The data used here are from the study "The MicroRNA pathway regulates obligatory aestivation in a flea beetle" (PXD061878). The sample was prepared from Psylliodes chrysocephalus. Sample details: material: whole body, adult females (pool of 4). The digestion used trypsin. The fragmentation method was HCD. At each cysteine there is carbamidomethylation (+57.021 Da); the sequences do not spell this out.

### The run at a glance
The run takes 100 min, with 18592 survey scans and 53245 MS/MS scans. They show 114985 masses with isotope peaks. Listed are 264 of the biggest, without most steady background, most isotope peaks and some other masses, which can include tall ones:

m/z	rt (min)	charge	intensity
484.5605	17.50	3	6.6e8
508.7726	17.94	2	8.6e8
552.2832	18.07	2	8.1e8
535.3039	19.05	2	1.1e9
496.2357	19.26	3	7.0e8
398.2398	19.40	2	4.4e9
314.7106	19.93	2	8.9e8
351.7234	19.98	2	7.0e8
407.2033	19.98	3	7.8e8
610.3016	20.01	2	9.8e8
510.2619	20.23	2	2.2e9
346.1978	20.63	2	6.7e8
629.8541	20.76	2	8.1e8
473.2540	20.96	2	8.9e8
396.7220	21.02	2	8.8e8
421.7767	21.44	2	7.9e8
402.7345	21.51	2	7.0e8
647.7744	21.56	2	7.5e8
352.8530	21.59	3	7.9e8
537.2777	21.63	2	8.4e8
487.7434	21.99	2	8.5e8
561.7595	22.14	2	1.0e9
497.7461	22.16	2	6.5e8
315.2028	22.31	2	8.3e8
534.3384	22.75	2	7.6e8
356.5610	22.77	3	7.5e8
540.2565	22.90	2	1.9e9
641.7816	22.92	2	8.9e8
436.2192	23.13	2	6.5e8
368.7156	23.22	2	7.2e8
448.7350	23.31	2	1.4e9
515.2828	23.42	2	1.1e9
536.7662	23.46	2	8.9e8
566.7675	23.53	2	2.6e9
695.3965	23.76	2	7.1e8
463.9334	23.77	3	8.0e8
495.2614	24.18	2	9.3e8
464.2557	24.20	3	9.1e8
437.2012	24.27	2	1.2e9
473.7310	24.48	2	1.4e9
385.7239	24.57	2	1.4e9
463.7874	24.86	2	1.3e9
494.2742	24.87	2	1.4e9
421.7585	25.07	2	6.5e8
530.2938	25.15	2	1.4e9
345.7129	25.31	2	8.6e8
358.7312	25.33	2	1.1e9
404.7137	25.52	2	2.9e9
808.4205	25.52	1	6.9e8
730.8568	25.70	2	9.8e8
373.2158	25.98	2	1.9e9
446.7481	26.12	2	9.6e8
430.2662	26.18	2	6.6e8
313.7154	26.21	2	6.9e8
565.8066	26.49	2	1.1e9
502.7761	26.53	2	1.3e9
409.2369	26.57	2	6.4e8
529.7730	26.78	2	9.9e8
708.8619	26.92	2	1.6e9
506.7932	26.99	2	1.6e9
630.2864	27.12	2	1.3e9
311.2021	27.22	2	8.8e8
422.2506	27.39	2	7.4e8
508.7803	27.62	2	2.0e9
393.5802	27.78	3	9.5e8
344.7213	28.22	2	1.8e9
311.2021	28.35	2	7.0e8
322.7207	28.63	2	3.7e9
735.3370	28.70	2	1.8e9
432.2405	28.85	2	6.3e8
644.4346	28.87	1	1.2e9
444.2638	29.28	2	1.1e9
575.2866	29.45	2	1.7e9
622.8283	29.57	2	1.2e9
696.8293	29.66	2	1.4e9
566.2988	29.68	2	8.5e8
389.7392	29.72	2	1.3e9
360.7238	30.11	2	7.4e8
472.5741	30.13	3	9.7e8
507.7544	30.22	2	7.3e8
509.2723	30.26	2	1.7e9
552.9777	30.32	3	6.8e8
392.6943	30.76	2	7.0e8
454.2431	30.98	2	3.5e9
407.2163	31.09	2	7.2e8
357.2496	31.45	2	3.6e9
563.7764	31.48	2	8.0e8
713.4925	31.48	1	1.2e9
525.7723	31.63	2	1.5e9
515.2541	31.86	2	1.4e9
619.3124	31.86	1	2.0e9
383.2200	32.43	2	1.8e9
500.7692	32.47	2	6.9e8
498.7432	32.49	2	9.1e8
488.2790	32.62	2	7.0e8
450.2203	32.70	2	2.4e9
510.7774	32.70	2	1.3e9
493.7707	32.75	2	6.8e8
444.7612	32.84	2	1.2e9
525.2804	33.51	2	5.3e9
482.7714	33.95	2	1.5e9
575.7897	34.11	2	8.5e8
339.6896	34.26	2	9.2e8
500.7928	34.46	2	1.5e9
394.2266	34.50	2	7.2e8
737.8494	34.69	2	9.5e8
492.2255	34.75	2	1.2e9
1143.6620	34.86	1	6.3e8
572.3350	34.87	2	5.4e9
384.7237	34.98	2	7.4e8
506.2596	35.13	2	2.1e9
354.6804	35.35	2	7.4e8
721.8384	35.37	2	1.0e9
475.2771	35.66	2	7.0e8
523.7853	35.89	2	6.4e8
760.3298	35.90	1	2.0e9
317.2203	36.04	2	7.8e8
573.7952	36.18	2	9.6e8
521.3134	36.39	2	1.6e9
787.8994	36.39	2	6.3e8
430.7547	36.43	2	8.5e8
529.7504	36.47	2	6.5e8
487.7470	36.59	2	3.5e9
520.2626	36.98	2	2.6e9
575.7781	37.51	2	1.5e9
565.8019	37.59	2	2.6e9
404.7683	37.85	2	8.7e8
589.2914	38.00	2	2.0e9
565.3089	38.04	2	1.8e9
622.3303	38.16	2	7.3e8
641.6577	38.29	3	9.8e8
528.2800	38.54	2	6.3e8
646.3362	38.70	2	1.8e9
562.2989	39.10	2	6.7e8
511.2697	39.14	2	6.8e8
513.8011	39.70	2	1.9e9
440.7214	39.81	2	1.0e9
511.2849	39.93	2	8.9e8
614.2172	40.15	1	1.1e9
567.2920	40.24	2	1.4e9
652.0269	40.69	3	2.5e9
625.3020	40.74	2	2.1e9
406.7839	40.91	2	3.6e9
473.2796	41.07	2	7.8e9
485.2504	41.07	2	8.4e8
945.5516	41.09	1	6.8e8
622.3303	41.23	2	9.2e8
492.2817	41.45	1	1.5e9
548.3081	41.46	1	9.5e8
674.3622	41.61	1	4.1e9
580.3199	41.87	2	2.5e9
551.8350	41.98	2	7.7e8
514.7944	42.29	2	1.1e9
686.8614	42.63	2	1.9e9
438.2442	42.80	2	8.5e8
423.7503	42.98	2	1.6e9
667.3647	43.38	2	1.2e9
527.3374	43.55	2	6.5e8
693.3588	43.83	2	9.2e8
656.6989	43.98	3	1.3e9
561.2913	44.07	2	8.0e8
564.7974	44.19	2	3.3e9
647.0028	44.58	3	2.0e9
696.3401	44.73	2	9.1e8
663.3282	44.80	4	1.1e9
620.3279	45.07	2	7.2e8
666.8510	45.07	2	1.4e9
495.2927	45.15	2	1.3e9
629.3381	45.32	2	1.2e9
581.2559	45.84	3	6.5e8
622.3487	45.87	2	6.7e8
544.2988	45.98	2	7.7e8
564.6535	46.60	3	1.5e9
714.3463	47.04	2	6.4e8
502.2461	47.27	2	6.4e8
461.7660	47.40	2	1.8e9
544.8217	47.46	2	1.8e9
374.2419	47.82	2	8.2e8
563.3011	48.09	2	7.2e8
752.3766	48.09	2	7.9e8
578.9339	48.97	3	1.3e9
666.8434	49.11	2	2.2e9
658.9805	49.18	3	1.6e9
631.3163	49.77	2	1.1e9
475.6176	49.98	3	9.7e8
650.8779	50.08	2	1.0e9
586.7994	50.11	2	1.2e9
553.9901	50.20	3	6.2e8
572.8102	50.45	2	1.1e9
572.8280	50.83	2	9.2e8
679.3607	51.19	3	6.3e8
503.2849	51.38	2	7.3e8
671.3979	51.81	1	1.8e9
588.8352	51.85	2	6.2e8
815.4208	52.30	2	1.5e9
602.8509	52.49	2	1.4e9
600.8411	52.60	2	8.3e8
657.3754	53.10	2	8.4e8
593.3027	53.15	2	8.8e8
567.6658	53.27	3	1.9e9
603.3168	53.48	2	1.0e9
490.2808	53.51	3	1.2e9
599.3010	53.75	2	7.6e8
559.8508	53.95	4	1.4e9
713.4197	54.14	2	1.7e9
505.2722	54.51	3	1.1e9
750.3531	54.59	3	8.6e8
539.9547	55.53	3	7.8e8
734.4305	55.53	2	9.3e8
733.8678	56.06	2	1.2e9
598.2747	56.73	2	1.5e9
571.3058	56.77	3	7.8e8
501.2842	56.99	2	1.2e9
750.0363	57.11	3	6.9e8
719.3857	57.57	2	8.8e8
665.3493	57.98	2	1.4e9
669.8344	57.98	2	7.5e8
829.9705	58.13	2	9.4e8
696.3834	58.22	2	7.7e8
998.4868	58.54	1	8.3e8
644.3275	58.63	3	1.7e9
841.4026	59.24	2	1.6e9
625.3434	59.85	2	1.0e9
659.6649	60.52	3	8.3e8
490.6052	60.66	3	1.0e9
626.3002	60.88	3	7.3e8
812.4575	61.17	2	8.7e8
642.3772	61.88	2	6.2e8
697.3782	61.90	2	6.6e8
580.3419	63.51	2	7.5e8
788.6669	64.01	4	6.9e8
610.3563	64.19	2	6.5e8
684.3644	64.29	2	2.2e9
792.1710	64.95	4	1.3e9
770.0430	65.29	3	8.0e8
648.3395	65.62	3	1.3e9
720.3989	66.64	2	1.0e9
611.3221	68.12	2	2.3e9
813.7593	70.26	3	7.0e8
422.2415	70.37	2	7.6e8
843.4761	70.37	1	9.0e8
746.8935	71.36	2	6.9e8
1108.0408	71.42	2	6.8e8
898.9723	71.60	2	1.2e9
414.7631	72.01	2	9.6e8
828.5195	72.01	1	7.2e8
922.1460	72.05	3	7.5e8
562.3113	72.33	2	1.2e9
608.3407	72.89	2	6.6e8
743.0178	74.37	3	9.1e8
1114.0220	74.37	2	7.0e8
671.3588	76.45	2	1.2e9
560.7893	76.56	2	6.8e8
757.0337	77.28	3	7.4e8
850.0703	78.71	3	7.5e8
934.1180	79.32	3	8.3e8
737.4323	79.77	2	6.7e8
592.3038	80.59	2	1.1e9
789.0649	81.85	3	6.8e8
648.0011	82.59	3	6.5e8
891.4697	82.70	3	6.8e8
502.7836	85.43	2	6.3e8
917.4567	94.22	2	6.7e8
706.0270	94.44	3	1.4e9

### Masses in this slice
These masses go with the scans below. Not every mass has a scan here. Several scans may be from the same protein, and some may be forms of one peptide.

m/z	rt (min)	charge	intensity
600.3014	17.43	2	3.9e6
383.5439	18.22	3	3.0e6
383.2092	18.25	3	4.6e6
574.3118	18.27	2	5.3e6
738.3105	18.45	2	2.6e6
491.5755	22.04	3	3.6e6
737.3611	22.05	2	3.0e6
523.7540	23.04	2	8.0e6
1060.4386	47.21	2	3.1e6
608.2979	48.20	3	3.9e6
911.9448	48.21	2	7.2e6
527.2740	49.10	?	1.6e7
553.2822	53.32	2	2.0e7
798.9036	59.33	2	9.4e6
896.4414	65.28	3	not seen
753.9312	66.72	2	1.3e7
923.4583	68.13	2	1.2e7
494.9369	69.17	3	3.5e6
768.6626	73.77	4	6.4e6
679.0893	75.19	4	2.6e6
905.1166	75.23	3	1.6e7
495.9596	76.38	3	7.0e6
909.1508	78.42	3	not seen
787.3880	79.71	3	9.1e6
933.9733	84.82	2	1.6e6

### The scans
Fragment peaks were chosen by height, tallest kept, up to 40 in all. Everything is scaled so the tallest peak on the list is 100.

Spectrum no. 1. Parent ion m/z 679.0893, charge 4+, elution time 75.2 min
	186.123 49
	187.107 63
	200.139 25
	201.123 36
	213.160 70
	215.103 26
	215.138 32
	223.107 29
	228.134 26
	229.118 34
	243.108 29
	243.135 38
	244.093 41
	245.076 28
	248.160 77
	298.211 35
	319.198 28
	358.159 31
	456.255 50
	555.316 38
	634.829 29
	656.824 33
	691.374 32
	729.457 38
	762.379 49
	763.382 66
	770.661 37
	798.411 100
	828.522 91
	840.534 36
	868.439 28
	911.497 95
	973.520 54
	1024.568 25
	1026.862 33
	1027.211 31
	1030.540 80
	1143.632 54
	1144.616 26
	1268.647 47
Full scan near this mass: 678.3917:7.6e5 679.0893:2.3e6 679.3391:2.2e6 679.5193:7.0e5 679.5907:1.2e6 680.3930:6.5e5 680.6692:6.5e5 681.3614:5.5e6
Leading candidate: ALLEGAYDQQNEIDELLNDIHATK, probable
Peak annotations:
248.160  y2
298.211  b3
319.198  y3
358.159  internal EID
456.255  y4
555.316  b6
634.829  y11^2
691.374  y12^2
798.411  y7
868.439  y15-17^2
911.497  y8
1024.568  y9
1268.647  y11

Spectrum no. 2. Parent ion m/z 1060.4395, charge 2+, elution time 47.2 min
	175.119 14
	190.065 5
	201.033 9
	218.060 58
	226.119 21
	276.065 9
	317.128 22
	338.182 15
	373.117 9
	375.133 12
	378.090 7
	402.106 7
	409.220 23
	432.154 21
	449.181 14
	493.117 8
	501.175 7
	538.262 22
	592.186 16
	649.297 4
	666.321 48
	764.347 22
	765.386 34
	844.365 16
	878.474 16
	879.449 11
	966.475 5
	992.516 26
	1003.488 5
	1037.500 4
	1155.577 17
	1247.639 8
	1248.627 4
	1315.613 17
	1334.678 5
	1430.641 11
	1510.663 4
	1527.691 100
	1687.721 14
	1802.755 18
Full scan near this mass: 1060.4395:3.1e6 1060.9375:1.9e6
Leading candidate: GCVDCPDCYNLVQEAYR as its M+1 isotope, confident
Peak annotations:
175.119  y1
190.065  a2
218.060  b2
276.065  internal DC
317.128  b3
338.182  y2
373.117  internal DCP
375.133  internal CVD
409.220  y3
432.154  b4
538.262  y4
592.186  b5
649.297  y5-17
666.321  y5
764.347  y12^2
765.386  y6
844.365  y13^2
878.474  y7
992.516  y8
1155.577  y9
1315.613  y10
1430.641  y11
1510.663  y12-17
1527.691  y12
1687.721  y13
1802.755  y14

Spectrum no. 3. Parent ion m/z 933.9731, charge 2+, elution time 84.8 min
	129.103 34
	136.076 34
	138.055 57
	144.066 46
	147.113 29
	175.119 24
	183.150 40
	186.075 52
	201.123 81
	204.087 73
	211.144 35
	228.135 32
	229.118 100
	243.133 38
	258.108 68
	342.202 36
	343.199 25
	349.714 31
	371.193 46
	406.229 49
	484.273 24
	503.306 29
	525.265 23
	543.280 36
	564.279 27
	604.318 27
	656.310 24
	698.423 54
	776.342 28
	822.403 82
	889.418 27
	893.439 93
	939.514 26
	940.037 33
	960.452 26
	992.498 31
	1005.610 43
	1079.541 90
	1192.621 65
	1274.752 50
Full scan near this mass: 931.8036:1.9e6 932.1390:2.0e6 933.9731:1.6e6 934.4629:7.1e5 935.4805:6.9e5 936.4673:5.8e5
Leading candidate: DILNSMLSVAGMEVTASK as its M+1 isotope, confident
Peak annotations:
129.103  y1-18
147.113  y1
201.123  a2
228.135  internal LN
229.118  b2
342.202  b3
406.229  y4
525.265  b5-18
543.280  b5
656.310  b6-18
822.403  y8
893.439  y9
1079.541  y11
1192.621  y12

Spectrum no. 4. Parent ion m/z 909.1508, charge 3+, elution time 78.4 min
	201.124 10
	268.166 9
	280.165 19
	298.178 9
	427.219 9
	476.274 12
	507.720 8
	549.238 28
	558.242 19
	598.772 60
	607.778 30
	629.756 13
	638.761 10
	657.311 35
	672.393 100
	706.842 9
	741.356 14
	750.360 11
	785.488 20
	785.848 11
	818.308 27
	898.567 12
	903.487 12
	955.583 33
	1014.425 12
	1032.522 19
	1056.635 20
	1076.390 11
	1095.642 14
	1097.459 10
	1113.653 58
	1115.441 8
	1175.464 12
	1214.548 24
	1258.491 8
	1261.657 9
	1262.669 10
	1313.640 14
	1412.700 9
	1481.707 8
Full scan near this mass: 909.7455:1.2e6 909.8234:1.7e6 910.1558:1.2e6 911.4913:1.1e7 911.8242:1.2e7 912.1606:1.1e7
Leading candidate: GREDEACPVTVVVSLGTGLIPVTEVK, confident
Peak annotations:
201.124  internal VT
280.165  internal PVT-18
298.178  internal PVT
427.219  internal PVTE
476.274  y4
507.720  b9^2
549.238  b10-18^2
558.242  b10^2
598.772  b11-18^2
607.778  b11^2
657.311  b12^2
672.393  y6
706.842  b13^2
741.356  b14-18^2
750.360  b14^2
785.488  y7
818.308  b7
898.567  y8
903.487  parent-17^3
955.583  y9
1014.425  b9
1056.635  y10
1095.642  y11-18
1097.459  b10-18
1113.653  y11
1214.548  b11
1313.640  b12
1412.700  b13
1481.707  b14-18

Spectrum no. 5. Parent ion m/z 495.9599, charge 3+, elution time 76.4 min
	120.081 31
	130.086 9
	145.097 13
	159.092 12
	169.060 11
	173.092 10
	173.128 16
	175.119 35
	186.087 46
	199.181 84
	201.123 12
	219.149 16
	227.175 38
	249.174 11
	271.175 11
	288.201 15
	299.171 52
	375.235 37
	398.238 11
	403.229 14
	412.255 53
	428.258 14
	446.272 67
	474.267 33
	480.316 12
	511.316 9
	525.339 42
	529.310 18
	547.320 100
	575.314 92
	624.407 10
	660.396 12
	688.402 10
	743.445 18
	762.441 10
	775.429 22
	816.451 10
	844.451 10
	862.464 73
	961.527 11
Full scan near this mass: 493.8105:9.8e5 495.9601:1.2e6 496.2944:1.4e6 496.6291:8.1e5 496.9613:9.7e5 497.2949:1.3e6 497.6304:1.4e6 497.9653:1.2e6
Leading candidate: LIGQIVSS[Formyl]ITASLR, likely / LIGQIVSSIT[Formyl]ASLR, unlikely / LIGQIVSSITAS[Formyl]LR, unlikely
Peak annotations for the first candidate:
145.097  internal TA-28
173.092  internal TA
173.128  internal SL-28
175.119  y1
186.087  internal GQ
199.181  a2
201.123  internal SL
227.175  b2
271.175  y2-17
288.201  y2
299.171  internal IGQ
375.235  y3
398.238  internal GQIV
412.255  b4
428.258  y4-18
446.272  y4
525.339  b5
529.310  y5-18
547.320  y5
624.407  b6
775.429  y7
844.451  y8-18
862.464  y8
961.527  y9

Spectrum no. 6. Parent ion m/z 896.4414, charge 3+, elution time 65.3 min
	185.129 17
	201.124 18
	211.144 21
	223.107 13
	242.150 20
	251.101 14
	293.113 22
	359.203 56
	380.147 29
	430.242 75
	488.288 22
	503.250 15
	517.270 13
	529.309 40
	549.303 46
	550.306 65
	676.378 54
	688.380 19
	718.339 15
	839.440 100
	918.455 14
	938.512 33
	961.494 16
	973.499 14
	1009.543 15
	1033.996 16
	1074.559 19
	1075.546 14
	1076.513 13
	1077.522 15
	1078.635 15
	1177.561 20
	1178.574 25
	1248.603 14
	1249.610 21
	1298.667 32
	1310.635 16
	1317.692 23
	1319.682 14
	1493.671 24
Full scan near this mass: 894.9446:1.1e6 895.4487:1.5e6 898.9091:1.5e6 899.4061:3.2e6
Leading candidate: YEPISQSIGVQSSGDEAVYFVAPSR as its M+1 isotope, confident
Peak annotations:
201.124  internal IS
211.144  internal PI
293.113  b2
359.203  y3
430.242  y4
503.250  b4
529.309  y5
676.378  y6
718.339  b6
839.440  y7
918.455  b8
938.512  y8
1009.543  y9
1310.635  y12

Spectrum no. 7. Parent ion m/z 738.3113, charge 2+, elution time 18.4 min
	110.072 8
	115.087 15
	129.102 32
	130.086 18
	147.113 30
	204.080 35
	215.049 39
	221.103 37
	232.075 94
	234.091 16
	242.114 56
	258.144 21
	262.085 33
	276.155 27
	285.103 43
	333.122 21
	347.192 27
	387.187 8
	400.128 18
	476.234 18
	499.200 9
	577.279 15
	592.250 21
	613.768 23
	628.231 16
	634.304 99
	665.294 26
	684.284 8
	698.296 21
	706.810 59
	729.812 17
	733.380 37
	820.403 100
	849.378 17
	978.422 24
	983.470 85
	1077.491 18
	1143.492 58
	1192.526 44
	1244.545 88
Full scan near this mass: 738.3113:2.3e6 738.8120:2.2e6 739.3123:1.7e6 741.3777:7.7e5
Leading candidate: ACTCYSVGTEAEK, confident
Peak annotations:
129.102  y1-18
130.086  y1-17
147.113  y1
204.080  a2
232.075  b2
234.091  internal CT-28
258.144  y2-18
262.085  internal CT
276.155  y2
333.122  b3
347.192  y3
387.187  internal VGTE
476.234  y4
577.279  y5
613.768  y11-18^2
634.304  y6
820.403  y8
983.470  y9
1143.492  y10
1244.545  y11
Looks chimeric with: M[Oxidation]HDVESELDEEK/2 at m/z 738.81, with b2 285.103, b3 400.128, b4 499.200, y7 849.378, y8 978.422, y9 1077.491, y10 1192.526

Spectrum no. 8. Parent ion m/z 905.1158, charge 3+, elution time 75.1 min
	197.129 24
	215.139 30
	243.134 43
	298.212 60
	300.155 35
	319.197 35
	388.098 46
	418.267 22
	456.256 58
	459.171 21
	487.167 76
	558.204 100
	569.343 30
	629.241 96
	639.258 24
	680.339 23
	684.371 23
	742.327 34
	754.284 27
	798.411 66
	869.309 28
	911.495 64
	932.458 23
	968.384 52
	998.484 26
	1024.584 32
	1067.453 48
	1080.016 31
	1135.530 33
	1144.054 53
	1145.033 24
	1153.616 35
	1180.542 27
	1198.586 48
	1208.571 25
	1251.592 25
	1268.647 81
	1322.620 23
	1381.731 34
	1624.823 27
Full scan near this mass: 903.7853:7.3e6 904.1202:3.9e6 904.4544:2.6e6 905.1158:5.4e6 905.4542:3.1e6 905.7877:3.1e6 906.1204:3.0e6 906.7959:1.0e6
The same neutral mass as scan 1, in a different charge state and at about the same time. Shared peaks include that scan's b3, y3, y4, y7, y8, y9 and y11.
Leading candidate: ALLEGAYDQQNEIDELLNDIHATK, confident
Peak annotations:
215.139  internal LE-28
243.134  internal LE
298.212  b3
300.155  internal LEG
319.197  y3
456.256  y4
569.343  y5
684.371  y6
798.411  y7
911.495  y8
932.458  y16-17^2
998.484  y17^2
1024.584  y9
1080.016  y18^2
1135.530  y20-17^2
1144.054  y20^2
1153.616  y10
1208.571  y21^2
1268.647  y11
1381.731  y12
1624.823  y14

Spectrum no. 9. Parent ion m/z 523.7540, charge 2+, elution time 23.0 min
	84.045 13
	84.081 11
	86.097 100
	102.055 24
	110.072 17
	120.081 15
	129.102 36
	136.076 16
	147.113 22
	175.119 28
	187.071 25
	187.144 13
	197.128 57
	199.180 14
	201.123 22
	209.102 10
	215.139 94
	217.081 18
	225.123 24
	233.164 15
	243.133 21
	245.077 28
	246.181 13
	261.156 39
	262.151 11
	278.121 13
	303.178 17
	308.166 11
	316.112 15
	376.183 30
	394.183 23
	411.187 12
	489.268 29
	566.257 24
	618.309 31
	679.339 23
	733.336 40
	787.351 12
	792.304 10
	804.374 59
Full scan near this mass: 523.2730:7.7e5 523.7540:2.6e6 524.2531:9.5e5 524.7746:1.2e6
Leading candidate: ELADELDNK, confident
Peak annotations:
84.045  imm(E-18)
84.081  imm(K-17)
86.097  imm(L/I)
102.055  a1
129.102  y1-18
147.113  y1
187.071  internal AD
215.139  a2
217.081  internal DE-28
225.123  b2-18
243.133  b2
245.077  internal DE
261.156  y2
316.112  internal ADE
376.183  y3
411.187  b4-18
489.268  y4
618.309  y5
733.336  y6
787.351  y7-17
804.374  y7

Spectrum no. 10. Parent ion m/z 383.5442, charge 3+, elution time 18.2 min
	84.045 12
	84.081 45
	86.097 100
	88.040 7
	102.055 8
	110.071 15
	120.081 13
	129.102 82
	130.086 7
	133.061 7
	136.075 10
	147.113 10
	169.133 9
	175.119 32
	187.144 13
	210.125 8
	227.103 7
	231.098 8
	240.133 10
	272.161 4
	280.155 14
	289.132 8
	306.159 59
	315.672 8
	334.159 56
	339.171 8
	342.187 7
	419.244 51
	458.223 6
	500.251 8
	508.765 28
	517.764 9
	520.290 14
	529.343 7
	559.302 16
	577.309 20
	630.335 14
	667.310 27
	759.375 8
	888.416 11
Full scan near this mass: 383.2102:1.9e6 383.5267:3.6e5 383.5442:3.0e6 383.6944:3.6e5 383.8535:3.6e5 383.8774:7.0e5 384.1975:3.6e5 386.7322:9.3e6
Leading candidate: IKEEAGTLMR as its M+1 isotope, confident
Peak annotations:
84.045  imm(E-18)
84.081  imm(K-17)
86.097  imm(L/I)
102.055  imm(E)
175.119  y1
210.125  y3^2
272.161  internal GTL
280.155  y5-18^2
289.132  y2-17
306.159  y2
315.672  y6-18^2
419.244  y3
458.223  internal KEEA
508.765  y9-18^2
517.764  y9^2
520.290  y4
559.302  y5-18
577.309  y5
630.335  y6-18
759.375  y7-18
888.416  y8-18

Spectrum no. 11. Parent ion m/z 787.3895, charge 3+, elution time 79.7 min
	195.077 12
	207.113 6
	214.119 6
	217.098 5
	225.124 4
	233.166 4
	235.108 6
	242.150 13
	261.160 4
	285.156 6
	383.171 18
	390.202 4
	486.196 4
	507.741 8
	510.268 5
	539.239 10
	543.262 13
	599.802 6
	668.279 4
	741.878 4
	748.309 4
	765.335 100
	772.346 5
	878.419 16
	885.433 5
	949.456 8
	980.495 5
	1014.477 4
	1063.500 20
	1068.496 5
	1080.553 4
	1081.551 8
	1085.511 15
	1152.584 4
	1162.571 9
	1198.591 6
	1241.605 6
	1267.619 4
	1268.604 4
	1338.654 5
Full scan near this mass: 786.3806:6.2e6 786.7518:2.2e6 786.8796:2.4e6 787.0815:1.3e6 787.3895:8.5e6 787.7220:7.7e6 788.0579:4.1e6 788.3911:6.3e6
Leading candidate: LQSDVDNIEAIVNALPEGCFR, confident
Peak annotations:
214.119  internal VN
225.124  b2-17
242.150  b2
285.156  internal VNA
383.171  y6^2
539.239  y4
668.279  y5
748.309  y6-17
765.335  y6
772.346  b7
878.419  y7
885.433  b8
949.456  y8
1014.477  b9
1063.500  y9
1085.511  b10
1162.571  y10
1198.591  b11

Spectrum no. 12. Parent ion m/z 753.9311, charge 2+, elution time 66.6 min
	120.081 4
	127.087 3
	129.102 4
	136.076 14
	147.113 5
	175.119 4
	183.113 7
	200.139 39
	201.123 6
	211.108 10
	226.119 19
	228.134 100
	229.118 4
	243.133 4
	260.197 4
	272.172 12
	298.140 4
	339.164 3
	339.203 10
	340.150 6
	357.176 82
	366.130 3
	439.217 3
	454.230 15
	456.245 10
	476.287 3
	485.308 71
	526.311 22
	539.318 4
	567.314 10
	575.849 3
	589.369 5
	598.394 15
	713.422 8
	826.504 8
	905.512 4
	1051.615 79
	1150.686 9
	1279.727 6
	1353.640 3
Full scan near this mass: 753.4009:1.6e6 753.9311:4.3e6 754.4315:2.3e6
Leading candidate: NLEVPQIDIPQLK, confident
Peak annotations:
129.102  y1-18
147.113  y1
200.139  a2
201.123  internal EV-28
211.108  b2-17
226.119  internal PQ
228.134  b2
229.118  internal EV
243.133  internal LE
260.197  y2
339.164  b3-18
339.203  internal PQI
340.150  b3-17
357.176  b3
439.217  b4-17
454.230  internal EVPQ
456.245  b4
485.308  y4
526.311  y9^2
567.314  internal PQIDI
575.849  y10^2
598.394  y5
713.422  y6
826.504  y7
1051.615  y9
1150.686  y10
1279.727  y11

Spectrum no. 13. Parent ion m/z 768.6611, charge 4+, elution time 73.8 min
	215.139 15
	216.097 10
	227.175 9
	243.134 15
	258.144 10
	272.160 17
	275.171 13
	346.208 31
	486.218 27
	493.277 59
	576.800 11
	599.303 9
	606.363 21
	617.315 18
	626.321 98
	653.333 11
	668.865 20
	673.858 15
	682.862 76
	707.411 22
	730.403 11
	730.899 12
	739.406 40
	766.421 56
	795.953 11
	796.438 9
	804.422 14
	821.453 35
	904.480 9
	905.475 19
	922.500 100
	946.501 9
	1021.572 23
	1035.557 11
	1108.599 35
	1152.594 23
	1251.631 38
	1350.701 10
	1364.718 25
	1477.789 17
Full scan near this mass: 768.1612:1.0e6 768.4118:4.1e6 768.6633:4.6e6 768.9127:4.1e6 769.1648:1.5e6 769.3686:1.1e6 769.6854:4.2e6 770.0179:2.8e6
Leading candidate: IGDNRPIPTATDIILEGGGASVTNTIFAQK as its M+2 isotope, confident
Peak annotations:
215.139  internal TI
216.097  internal TN
227.175  internal II
243.134  internal LE
258.144  a3
275.171  y2
346.208  y3
486.218  internal PTATD
493.277  y4
599.303  internal PTATDI
606.363  y5
617.315  b12-18^2
626.321  b12^2
653.333  b6
673.858  b13-18^2
682.862  b13^2
707.411  y6
730.403  b14-18^2
730.899  b14-17^2
739.406  b14^2
766.421  b7
795.953  b15^2
804.422  y7-17
821.453  y7
904.480  y8-18
905.475  y8-17
922.500  y8
1021.572  y9
1035.557  b10
1108.599  y10
1251.631  b12
1350.701  y14
1364.718  b13
1477.789  b14

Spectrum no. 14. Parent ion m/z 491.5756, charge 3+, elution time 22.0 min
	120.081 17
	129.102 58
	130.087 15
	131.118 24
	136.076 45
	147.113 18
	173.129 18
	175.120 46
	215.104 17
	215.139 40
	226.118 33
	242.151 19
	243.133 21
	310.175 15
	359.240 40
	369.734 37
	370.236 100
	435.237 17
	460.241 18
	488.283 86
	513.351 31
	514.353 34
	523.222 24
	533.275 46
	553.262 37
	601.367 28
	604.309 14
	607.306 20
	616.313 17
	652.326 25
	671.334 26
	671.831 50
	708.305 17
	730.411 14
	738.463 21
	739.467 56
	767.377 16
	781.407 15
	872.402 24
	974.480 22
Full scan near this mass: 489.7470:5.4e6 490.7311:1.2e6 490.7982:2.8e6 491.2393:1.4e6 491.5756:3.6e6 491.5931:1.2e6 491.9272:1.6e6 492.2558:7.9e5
Leading candidate: DHAAQANLVDQYK, confident
Peak annotations:
129.102  y1-18
130.087  y1-17
136.076  imm(Y)
147.113  y1
310.175  y2
523.222  b5
553.262  y4
652.326  y5
708.305  b7

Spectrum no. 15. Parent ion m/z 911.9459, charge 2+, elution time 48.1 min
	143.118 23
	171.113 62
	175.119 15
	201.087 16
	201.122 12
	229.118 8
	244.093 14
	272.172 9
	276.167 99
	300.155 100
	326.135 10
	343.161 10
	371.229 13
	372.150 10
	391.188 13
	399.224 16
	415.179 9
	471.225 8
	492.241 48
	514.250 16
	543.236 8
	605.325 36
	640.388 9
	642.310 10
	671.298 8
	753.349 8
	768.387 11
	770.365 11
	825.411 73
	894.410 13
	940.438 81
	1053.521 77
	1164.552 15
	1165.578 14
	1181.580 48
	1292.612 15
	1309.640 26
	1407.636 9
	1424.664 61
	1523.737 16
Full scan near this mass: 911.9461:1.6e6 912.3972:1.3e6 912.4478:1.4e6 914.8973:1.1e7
Leading candidate: VAEVDQQLDGYITDTR, confident
Peak annotations:
143.118  a2
171.113  b2
175.119  y1
201.087  internal AE
201.122  internal EV-28
229.118  internal EV
244.093  internal DQ
276.167  y2
300.155  b3
343.161  internal VDQ
371.229  a4
372.150  internal DQQ
399.224  b4
415.179  internal AEVD
492.241  y4
514.250  b5
605.325  y5
642.310  b6
768.387  y6
770.365  b7
825.411  y7
940.438  y8
1053.521  y9
1164.552  y10-17
1181.580  y10
1292.612  y11-17
1309.640  y11
1407.636  y12-17
1424.664  y12
1523.737  y13

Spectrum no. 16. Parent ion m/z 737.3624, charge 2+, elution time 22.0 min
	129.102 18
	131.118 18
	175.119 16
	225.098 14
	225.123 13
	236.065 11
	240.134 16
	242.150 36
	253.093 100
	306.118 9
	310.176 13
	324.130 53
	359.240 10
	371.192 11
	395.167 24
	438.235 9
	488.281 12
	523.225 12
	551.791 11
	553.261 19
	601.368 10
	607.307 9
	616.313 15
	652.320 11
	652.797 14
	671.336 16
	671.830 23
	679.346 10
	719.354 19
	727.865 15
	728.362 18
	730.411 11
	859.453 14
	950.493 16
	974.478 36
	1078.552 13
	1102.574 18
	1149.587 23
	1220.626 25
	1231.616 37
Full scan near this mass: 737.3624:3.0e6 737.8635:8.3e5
Leading candidate: DHAAQANLVDQYK as its M+1 isotope, confident
Peak annotations:
129.102  y1-18
225.098  a2
253.093  b2
306.118  b3-18
310.176  y2
324.130  b3
395.167  b4
438.235  y3
523.225  b5
553.261  y4
679.346  y12^2
950.493  y8
1078.552  y9
1149.587  y10
1220.626  y11

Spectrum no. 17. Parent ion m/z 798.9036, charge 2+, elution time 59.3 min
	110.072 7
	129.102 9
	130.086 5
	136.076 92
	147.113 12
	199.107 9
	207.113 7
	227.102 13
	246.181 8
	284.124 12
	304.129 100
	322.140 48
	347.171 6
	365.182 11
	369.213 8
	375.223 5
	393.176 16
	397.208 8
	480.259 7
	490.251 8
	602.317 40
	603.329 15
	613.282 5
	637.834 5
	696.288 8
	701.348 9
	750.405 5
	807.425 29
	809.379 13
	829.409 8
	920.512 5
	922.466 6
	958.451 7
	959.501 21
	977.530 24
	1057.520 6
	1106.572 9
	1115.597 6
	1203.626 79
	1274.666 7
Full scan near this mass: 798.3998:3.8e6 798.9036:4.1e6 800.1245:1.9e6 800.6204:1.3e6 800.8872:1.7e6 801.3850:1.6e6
Leading candidate: GTYAPEGIGFLDEVK as its M+1 isotope, confident
Peak annotations:
129.102  y1-18
130.086  y1-17
136.076  imm(Y)
147.113  y1
199.107  internal PE-28
227.102  internal PE
246.181  y2
284.124  internal PEG
304.129  b3-18
322.140  b3
365.182  a4
375.223  y3
393.176  b4
397.208  internal PEGI
480.259  y9-18^2
490.251  y4
602.317  y11^2
603.329  y5
637.834  y12^2
750.405  y6
807.425  y7
920.512  y8
977.530  y9
1203.626  y11
1274.666  y12

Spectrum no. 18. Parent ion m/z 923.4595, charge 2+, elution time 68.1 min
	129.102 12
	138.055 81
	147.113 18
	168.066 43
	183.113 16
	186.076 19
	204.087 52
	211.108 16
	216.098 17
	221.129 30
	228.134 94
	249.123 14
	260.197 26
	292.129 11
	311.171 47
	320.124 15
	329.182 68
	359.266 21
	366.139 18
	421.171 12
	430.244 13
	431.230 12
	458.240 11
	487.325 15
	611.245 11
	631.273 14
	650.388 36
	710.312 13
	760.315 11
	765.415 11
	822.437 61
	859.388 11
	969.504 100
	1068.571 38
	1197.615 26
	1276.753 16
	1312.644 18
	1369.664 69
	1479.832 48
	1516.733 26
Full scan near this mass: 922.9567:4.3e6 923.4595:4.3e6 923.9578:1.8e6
Leading candidate: LNTFGDEVFGDYQVLK as its M+1 isotope, confident
Peak annotations:
129.102  y1-18
147.113  y1
211.108  b2-17
216.098  internal NT
221.129  internal TF-28
228.134  b2
249.123  internal TF
260.197  y2
292.129  internal YQ
311.171  b3-18
320.124  internal FGD
329.182  b3
359.266  y3
421.171  internal TFGD
458.240  b4-18
487.325  y4
631.273  b6-17
650.388  y5
760.315  b7-17
765.415  y6
822.437  y7
859.388  b8-17
969.504  y8
1068.571  y9
1197.615  y10
1312.644  y11
1369.664  y12
1516.733  y13

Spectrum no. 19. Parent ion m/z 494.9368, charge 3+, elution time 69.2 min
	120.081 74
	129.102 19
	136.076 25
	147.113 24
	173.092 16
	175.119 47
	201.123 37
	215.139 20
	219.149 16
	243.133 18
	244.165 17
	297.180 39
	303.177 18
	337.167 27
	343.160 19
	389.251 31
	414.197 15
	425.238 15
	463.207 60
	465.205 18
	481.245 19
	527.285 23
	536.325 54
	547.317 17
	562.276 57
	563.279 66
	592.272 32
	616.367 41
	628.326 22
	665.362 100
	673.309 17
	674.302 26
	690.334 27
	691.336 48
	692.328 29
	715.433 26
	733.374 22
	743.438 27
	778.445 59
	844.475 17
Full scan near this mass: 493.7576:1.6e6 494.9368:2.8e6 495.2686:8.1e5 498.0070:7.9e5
Leading candidate: VSYNQLLEFTLR, confident
Peak annotations:
120.081  imm(F)
136.076  imm(Y)
175.119  y1
389.251  y3
536.325  y4
592.272  b5
665.362  y5
778.445  y6
Looks chimeric with: AEAAIAIEVGEALVK/3 at m/z 495.28, with y1 147.113, b4 343.160, b6 527.285, y6 616.367, y7 715.433, y8 844.475

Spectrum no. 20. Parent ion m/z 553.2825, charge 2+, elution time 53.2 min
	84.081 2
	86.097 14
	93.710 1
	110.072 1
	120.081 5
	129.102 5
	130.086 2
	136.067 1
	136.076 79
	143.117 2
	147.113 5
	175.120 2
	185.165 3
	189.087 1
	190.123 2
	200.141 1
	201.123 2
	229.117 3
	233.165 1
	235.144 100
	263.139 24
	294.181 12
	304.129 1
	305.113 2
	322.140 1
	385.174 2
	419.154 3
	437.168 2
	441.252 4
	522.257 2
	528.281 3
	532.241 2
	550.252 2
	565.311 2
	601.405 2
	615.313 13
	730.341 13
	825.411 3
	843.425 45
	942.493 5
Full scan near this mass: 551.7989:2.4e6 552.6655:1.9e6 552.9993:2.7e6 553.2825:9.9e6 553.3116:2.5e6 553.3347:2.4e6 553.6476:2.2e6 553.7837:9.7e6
Leading candidate: YVLDSSFFK, confident
Peak annotations:
84.081  imm(K-17)
86.097  imm(L/I)
120.081  imm(F)
129.102  y1-18
130.086  y1-17
136.076  imm(Y)
147.113  y1
201.123  internal LD-28
229.117  internal LD
235.144  a2
263.139  b2
294.181  y2
304.129  internal SSF-18
322.140  internal SSF
437.168  internal DSSF
441.252  y3
528.281  y4
615.313  y5
730.341  y6
825.411  y7-18
843.425  y7
942.493  y8

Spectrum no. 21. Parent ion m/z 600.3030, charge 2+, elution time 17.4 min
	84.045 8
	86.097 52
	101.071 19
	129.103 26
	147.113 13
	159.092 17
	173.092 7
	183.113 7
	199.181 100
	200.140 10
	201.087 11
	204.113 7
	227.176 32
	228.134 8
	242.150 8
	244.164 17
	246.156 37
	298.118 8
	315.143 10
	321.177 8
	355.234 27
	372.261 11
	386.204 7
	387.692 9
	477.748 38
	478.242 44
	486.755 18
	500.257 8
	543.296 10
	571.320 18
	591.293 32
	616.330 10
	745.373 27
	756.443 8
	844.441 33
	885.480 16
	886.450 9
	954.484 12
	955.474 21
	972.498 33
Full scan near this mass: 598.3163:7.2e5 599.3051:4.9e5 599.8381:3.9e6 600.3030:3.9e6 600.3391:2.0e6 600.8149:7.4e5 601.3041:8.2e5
Leading candidate: EALDHAIESSK, probable
Peak annotations:
84.045  imm(E-18)
86.097  imm(L/I)
129.103  y1-18
147.113  y1
173.092  a2
201.087  b2
321.177  y3
386.204  y7^2
500.257  y9^2
591.293  parent-18^2
616.330  y6-18

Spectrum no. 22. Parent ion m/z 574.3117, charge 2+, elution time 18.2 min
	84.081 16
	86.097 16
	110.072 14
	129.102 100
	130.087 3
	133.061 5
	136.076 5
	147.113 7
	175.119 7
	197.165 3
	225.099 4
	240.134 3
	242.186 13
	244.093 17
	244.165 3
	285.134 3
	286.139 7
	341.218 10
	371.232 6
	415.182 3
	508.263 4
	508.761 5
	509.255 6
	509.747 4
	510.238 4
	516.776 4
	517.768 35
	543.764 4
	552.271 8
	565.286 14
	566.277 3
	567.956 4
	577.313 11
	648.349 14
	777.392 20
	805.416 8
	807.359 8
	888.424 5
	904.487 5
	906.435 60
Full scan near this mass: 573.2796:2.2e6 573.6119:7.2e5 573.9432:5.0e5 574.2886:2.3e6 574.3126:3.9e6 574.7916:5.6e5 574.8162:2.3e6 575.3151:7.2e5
Leading candidate: IKEEAGTLMR, confident
Peak annotations:
84.081  imm(K-17)
86.097  imm(L/I)
175.119  y1
242.186  b2
371.232  b3
508.761  y9-18^2
509.255  y9-17^2
517.768  y9^2
577.313  y5
648.349  y6
777.392  y7
888.424  y8-18
906.435  y8

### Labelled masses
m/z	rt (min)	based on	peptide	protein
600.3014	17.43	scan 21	EALDHAIESSK	Laminin subunit gamma-1 (A0A9P0G280)
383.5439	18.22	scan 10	IKEEAGTLMR as its M+1 isotope	Laminin subunit gamma-1 (A0A9P0G280)
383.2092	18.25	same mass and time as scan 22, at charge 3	IKEEAGTLMR	Laminin subunit gamma-1 (A0A9P0G280)
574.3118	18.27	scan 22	IKEEAGTLMR	Laminin subunit gamma-1 (A0A9P0G280)
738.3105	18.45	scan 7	ACTCYSVGTEAEK	Laminin subunit gamma-1 (A0A9P0G280)
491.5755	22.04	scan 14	DHAAQANLVDQYK	Laminin subunit gamma-1 (A0A9P0G280)
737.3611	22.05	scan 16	DHAAQANLVDQYK as its M+1 isotope	Laminin subunit gamma-1 (A0A9P0G280)
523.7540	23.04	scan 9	ELADELDNK	Laminin subunit gamma-1 (A0A9P0G280)
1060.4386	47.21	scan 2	GCVDCPDCYNLVQEAYR as its M+1 isotope	Laminin subunit gamma-1 (A0A9P0G280)
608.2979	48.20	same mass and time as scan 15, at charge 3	VAEVDQQLDGYITDTR	Laminin subunit gamma-1 (A0A9P0G280)
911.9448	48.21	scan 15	VAEVDQQLDGYITDTR	Laminin subunit gamma-1 (A0A9P0G280)
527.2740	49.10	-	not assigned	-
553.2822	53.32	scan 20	YVLDSSFFK	Laminin subunit gamma-1 (A0A9P0G280)
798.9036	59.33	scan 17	GTYAPEGIGFLDEVK as its M+1 isotope	Laminin subunit gamma-1 (A0A9P0G280)
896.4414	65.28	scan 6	YEPISQSIGVQSSGDEAVYFVAPSR as its M+1 isotope	Laminin subunit gamma-1 (A0A9P0G280)
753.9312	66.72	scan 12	NLEVPQIDIPQLK	Laminin subunit gamma-1 (A0A9P0G280)
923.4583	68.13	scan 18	LNTFGDEVFGDYQVLK as its M+1 isotope	Laminin subunit gamma-1 (A0A9P0G280)
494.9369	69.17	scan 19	VSYNQLLEFTLR	Laminin subunit gamma-1 (A0A9P0G280)
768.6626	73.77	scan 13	IGDNRPIPTATDIILEGGGASVTNTIFAQK as its M+2 isotope	Laminin subunit gamma-1 (A0A9P0G280)
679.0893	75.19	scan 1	ALLEGAYDQQNEIDELLNDIHATK	Laminin subunit gamma-1 (A0A9P0G280)
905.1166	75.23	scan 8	ALLEGAYDQQNEIDELLNDIHATK	Laminin subunit gamma-1 (A0A9P0G280)
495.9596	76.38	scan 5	LIGQIVSS[Formyl]ITASLR (site uncertain)	Tubulin alpha chain (A0A9P0CXL6)
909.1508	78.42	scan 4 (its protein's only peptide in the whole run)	GREDEACPVTVVVSLGTGLIPVTEVK	phospholipase A2 (A0A9P0CXK7) (rests on one peptide)
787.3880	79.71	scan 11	LQSDVDNIEAIVNALPEGCFR	Laminin subunit gamma-1 (A0A9P0G280)
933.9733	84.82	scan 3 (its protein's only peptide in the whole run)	DILNSMLSVAGMEVTASK as its M+1 isotope	phospholipase A2 (A0A9P0CXK7) (rests on one peptide)

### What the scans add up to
- Scans 1, 2, 6, 7, 8, 9, 10, 11, 12, 13, 14, 15, 16, 17, 18, 19, 20, 21 and 22: 16 peptides of Laminin subunit gamma-1 (PSYICH_LOCUS1094, A0A9P0G280). These scans cover residues 243-258, 506-514, 533-557, 564-605, 651-665, 875-887, 1020-1036, 1157-1167, 1185-1193, 1273-1285, 1325-1348, 1445-1454, 1470-1485, 1566-1578 and 1584-1604 of its 1610 residues.
- Scans 3 and 4: 2 peptides of phospholipase A2 (PSYICH_LOCUS9535, A0A9P0CXK7). These scans cover residues 483-500 and 709-734 of its 836 residues.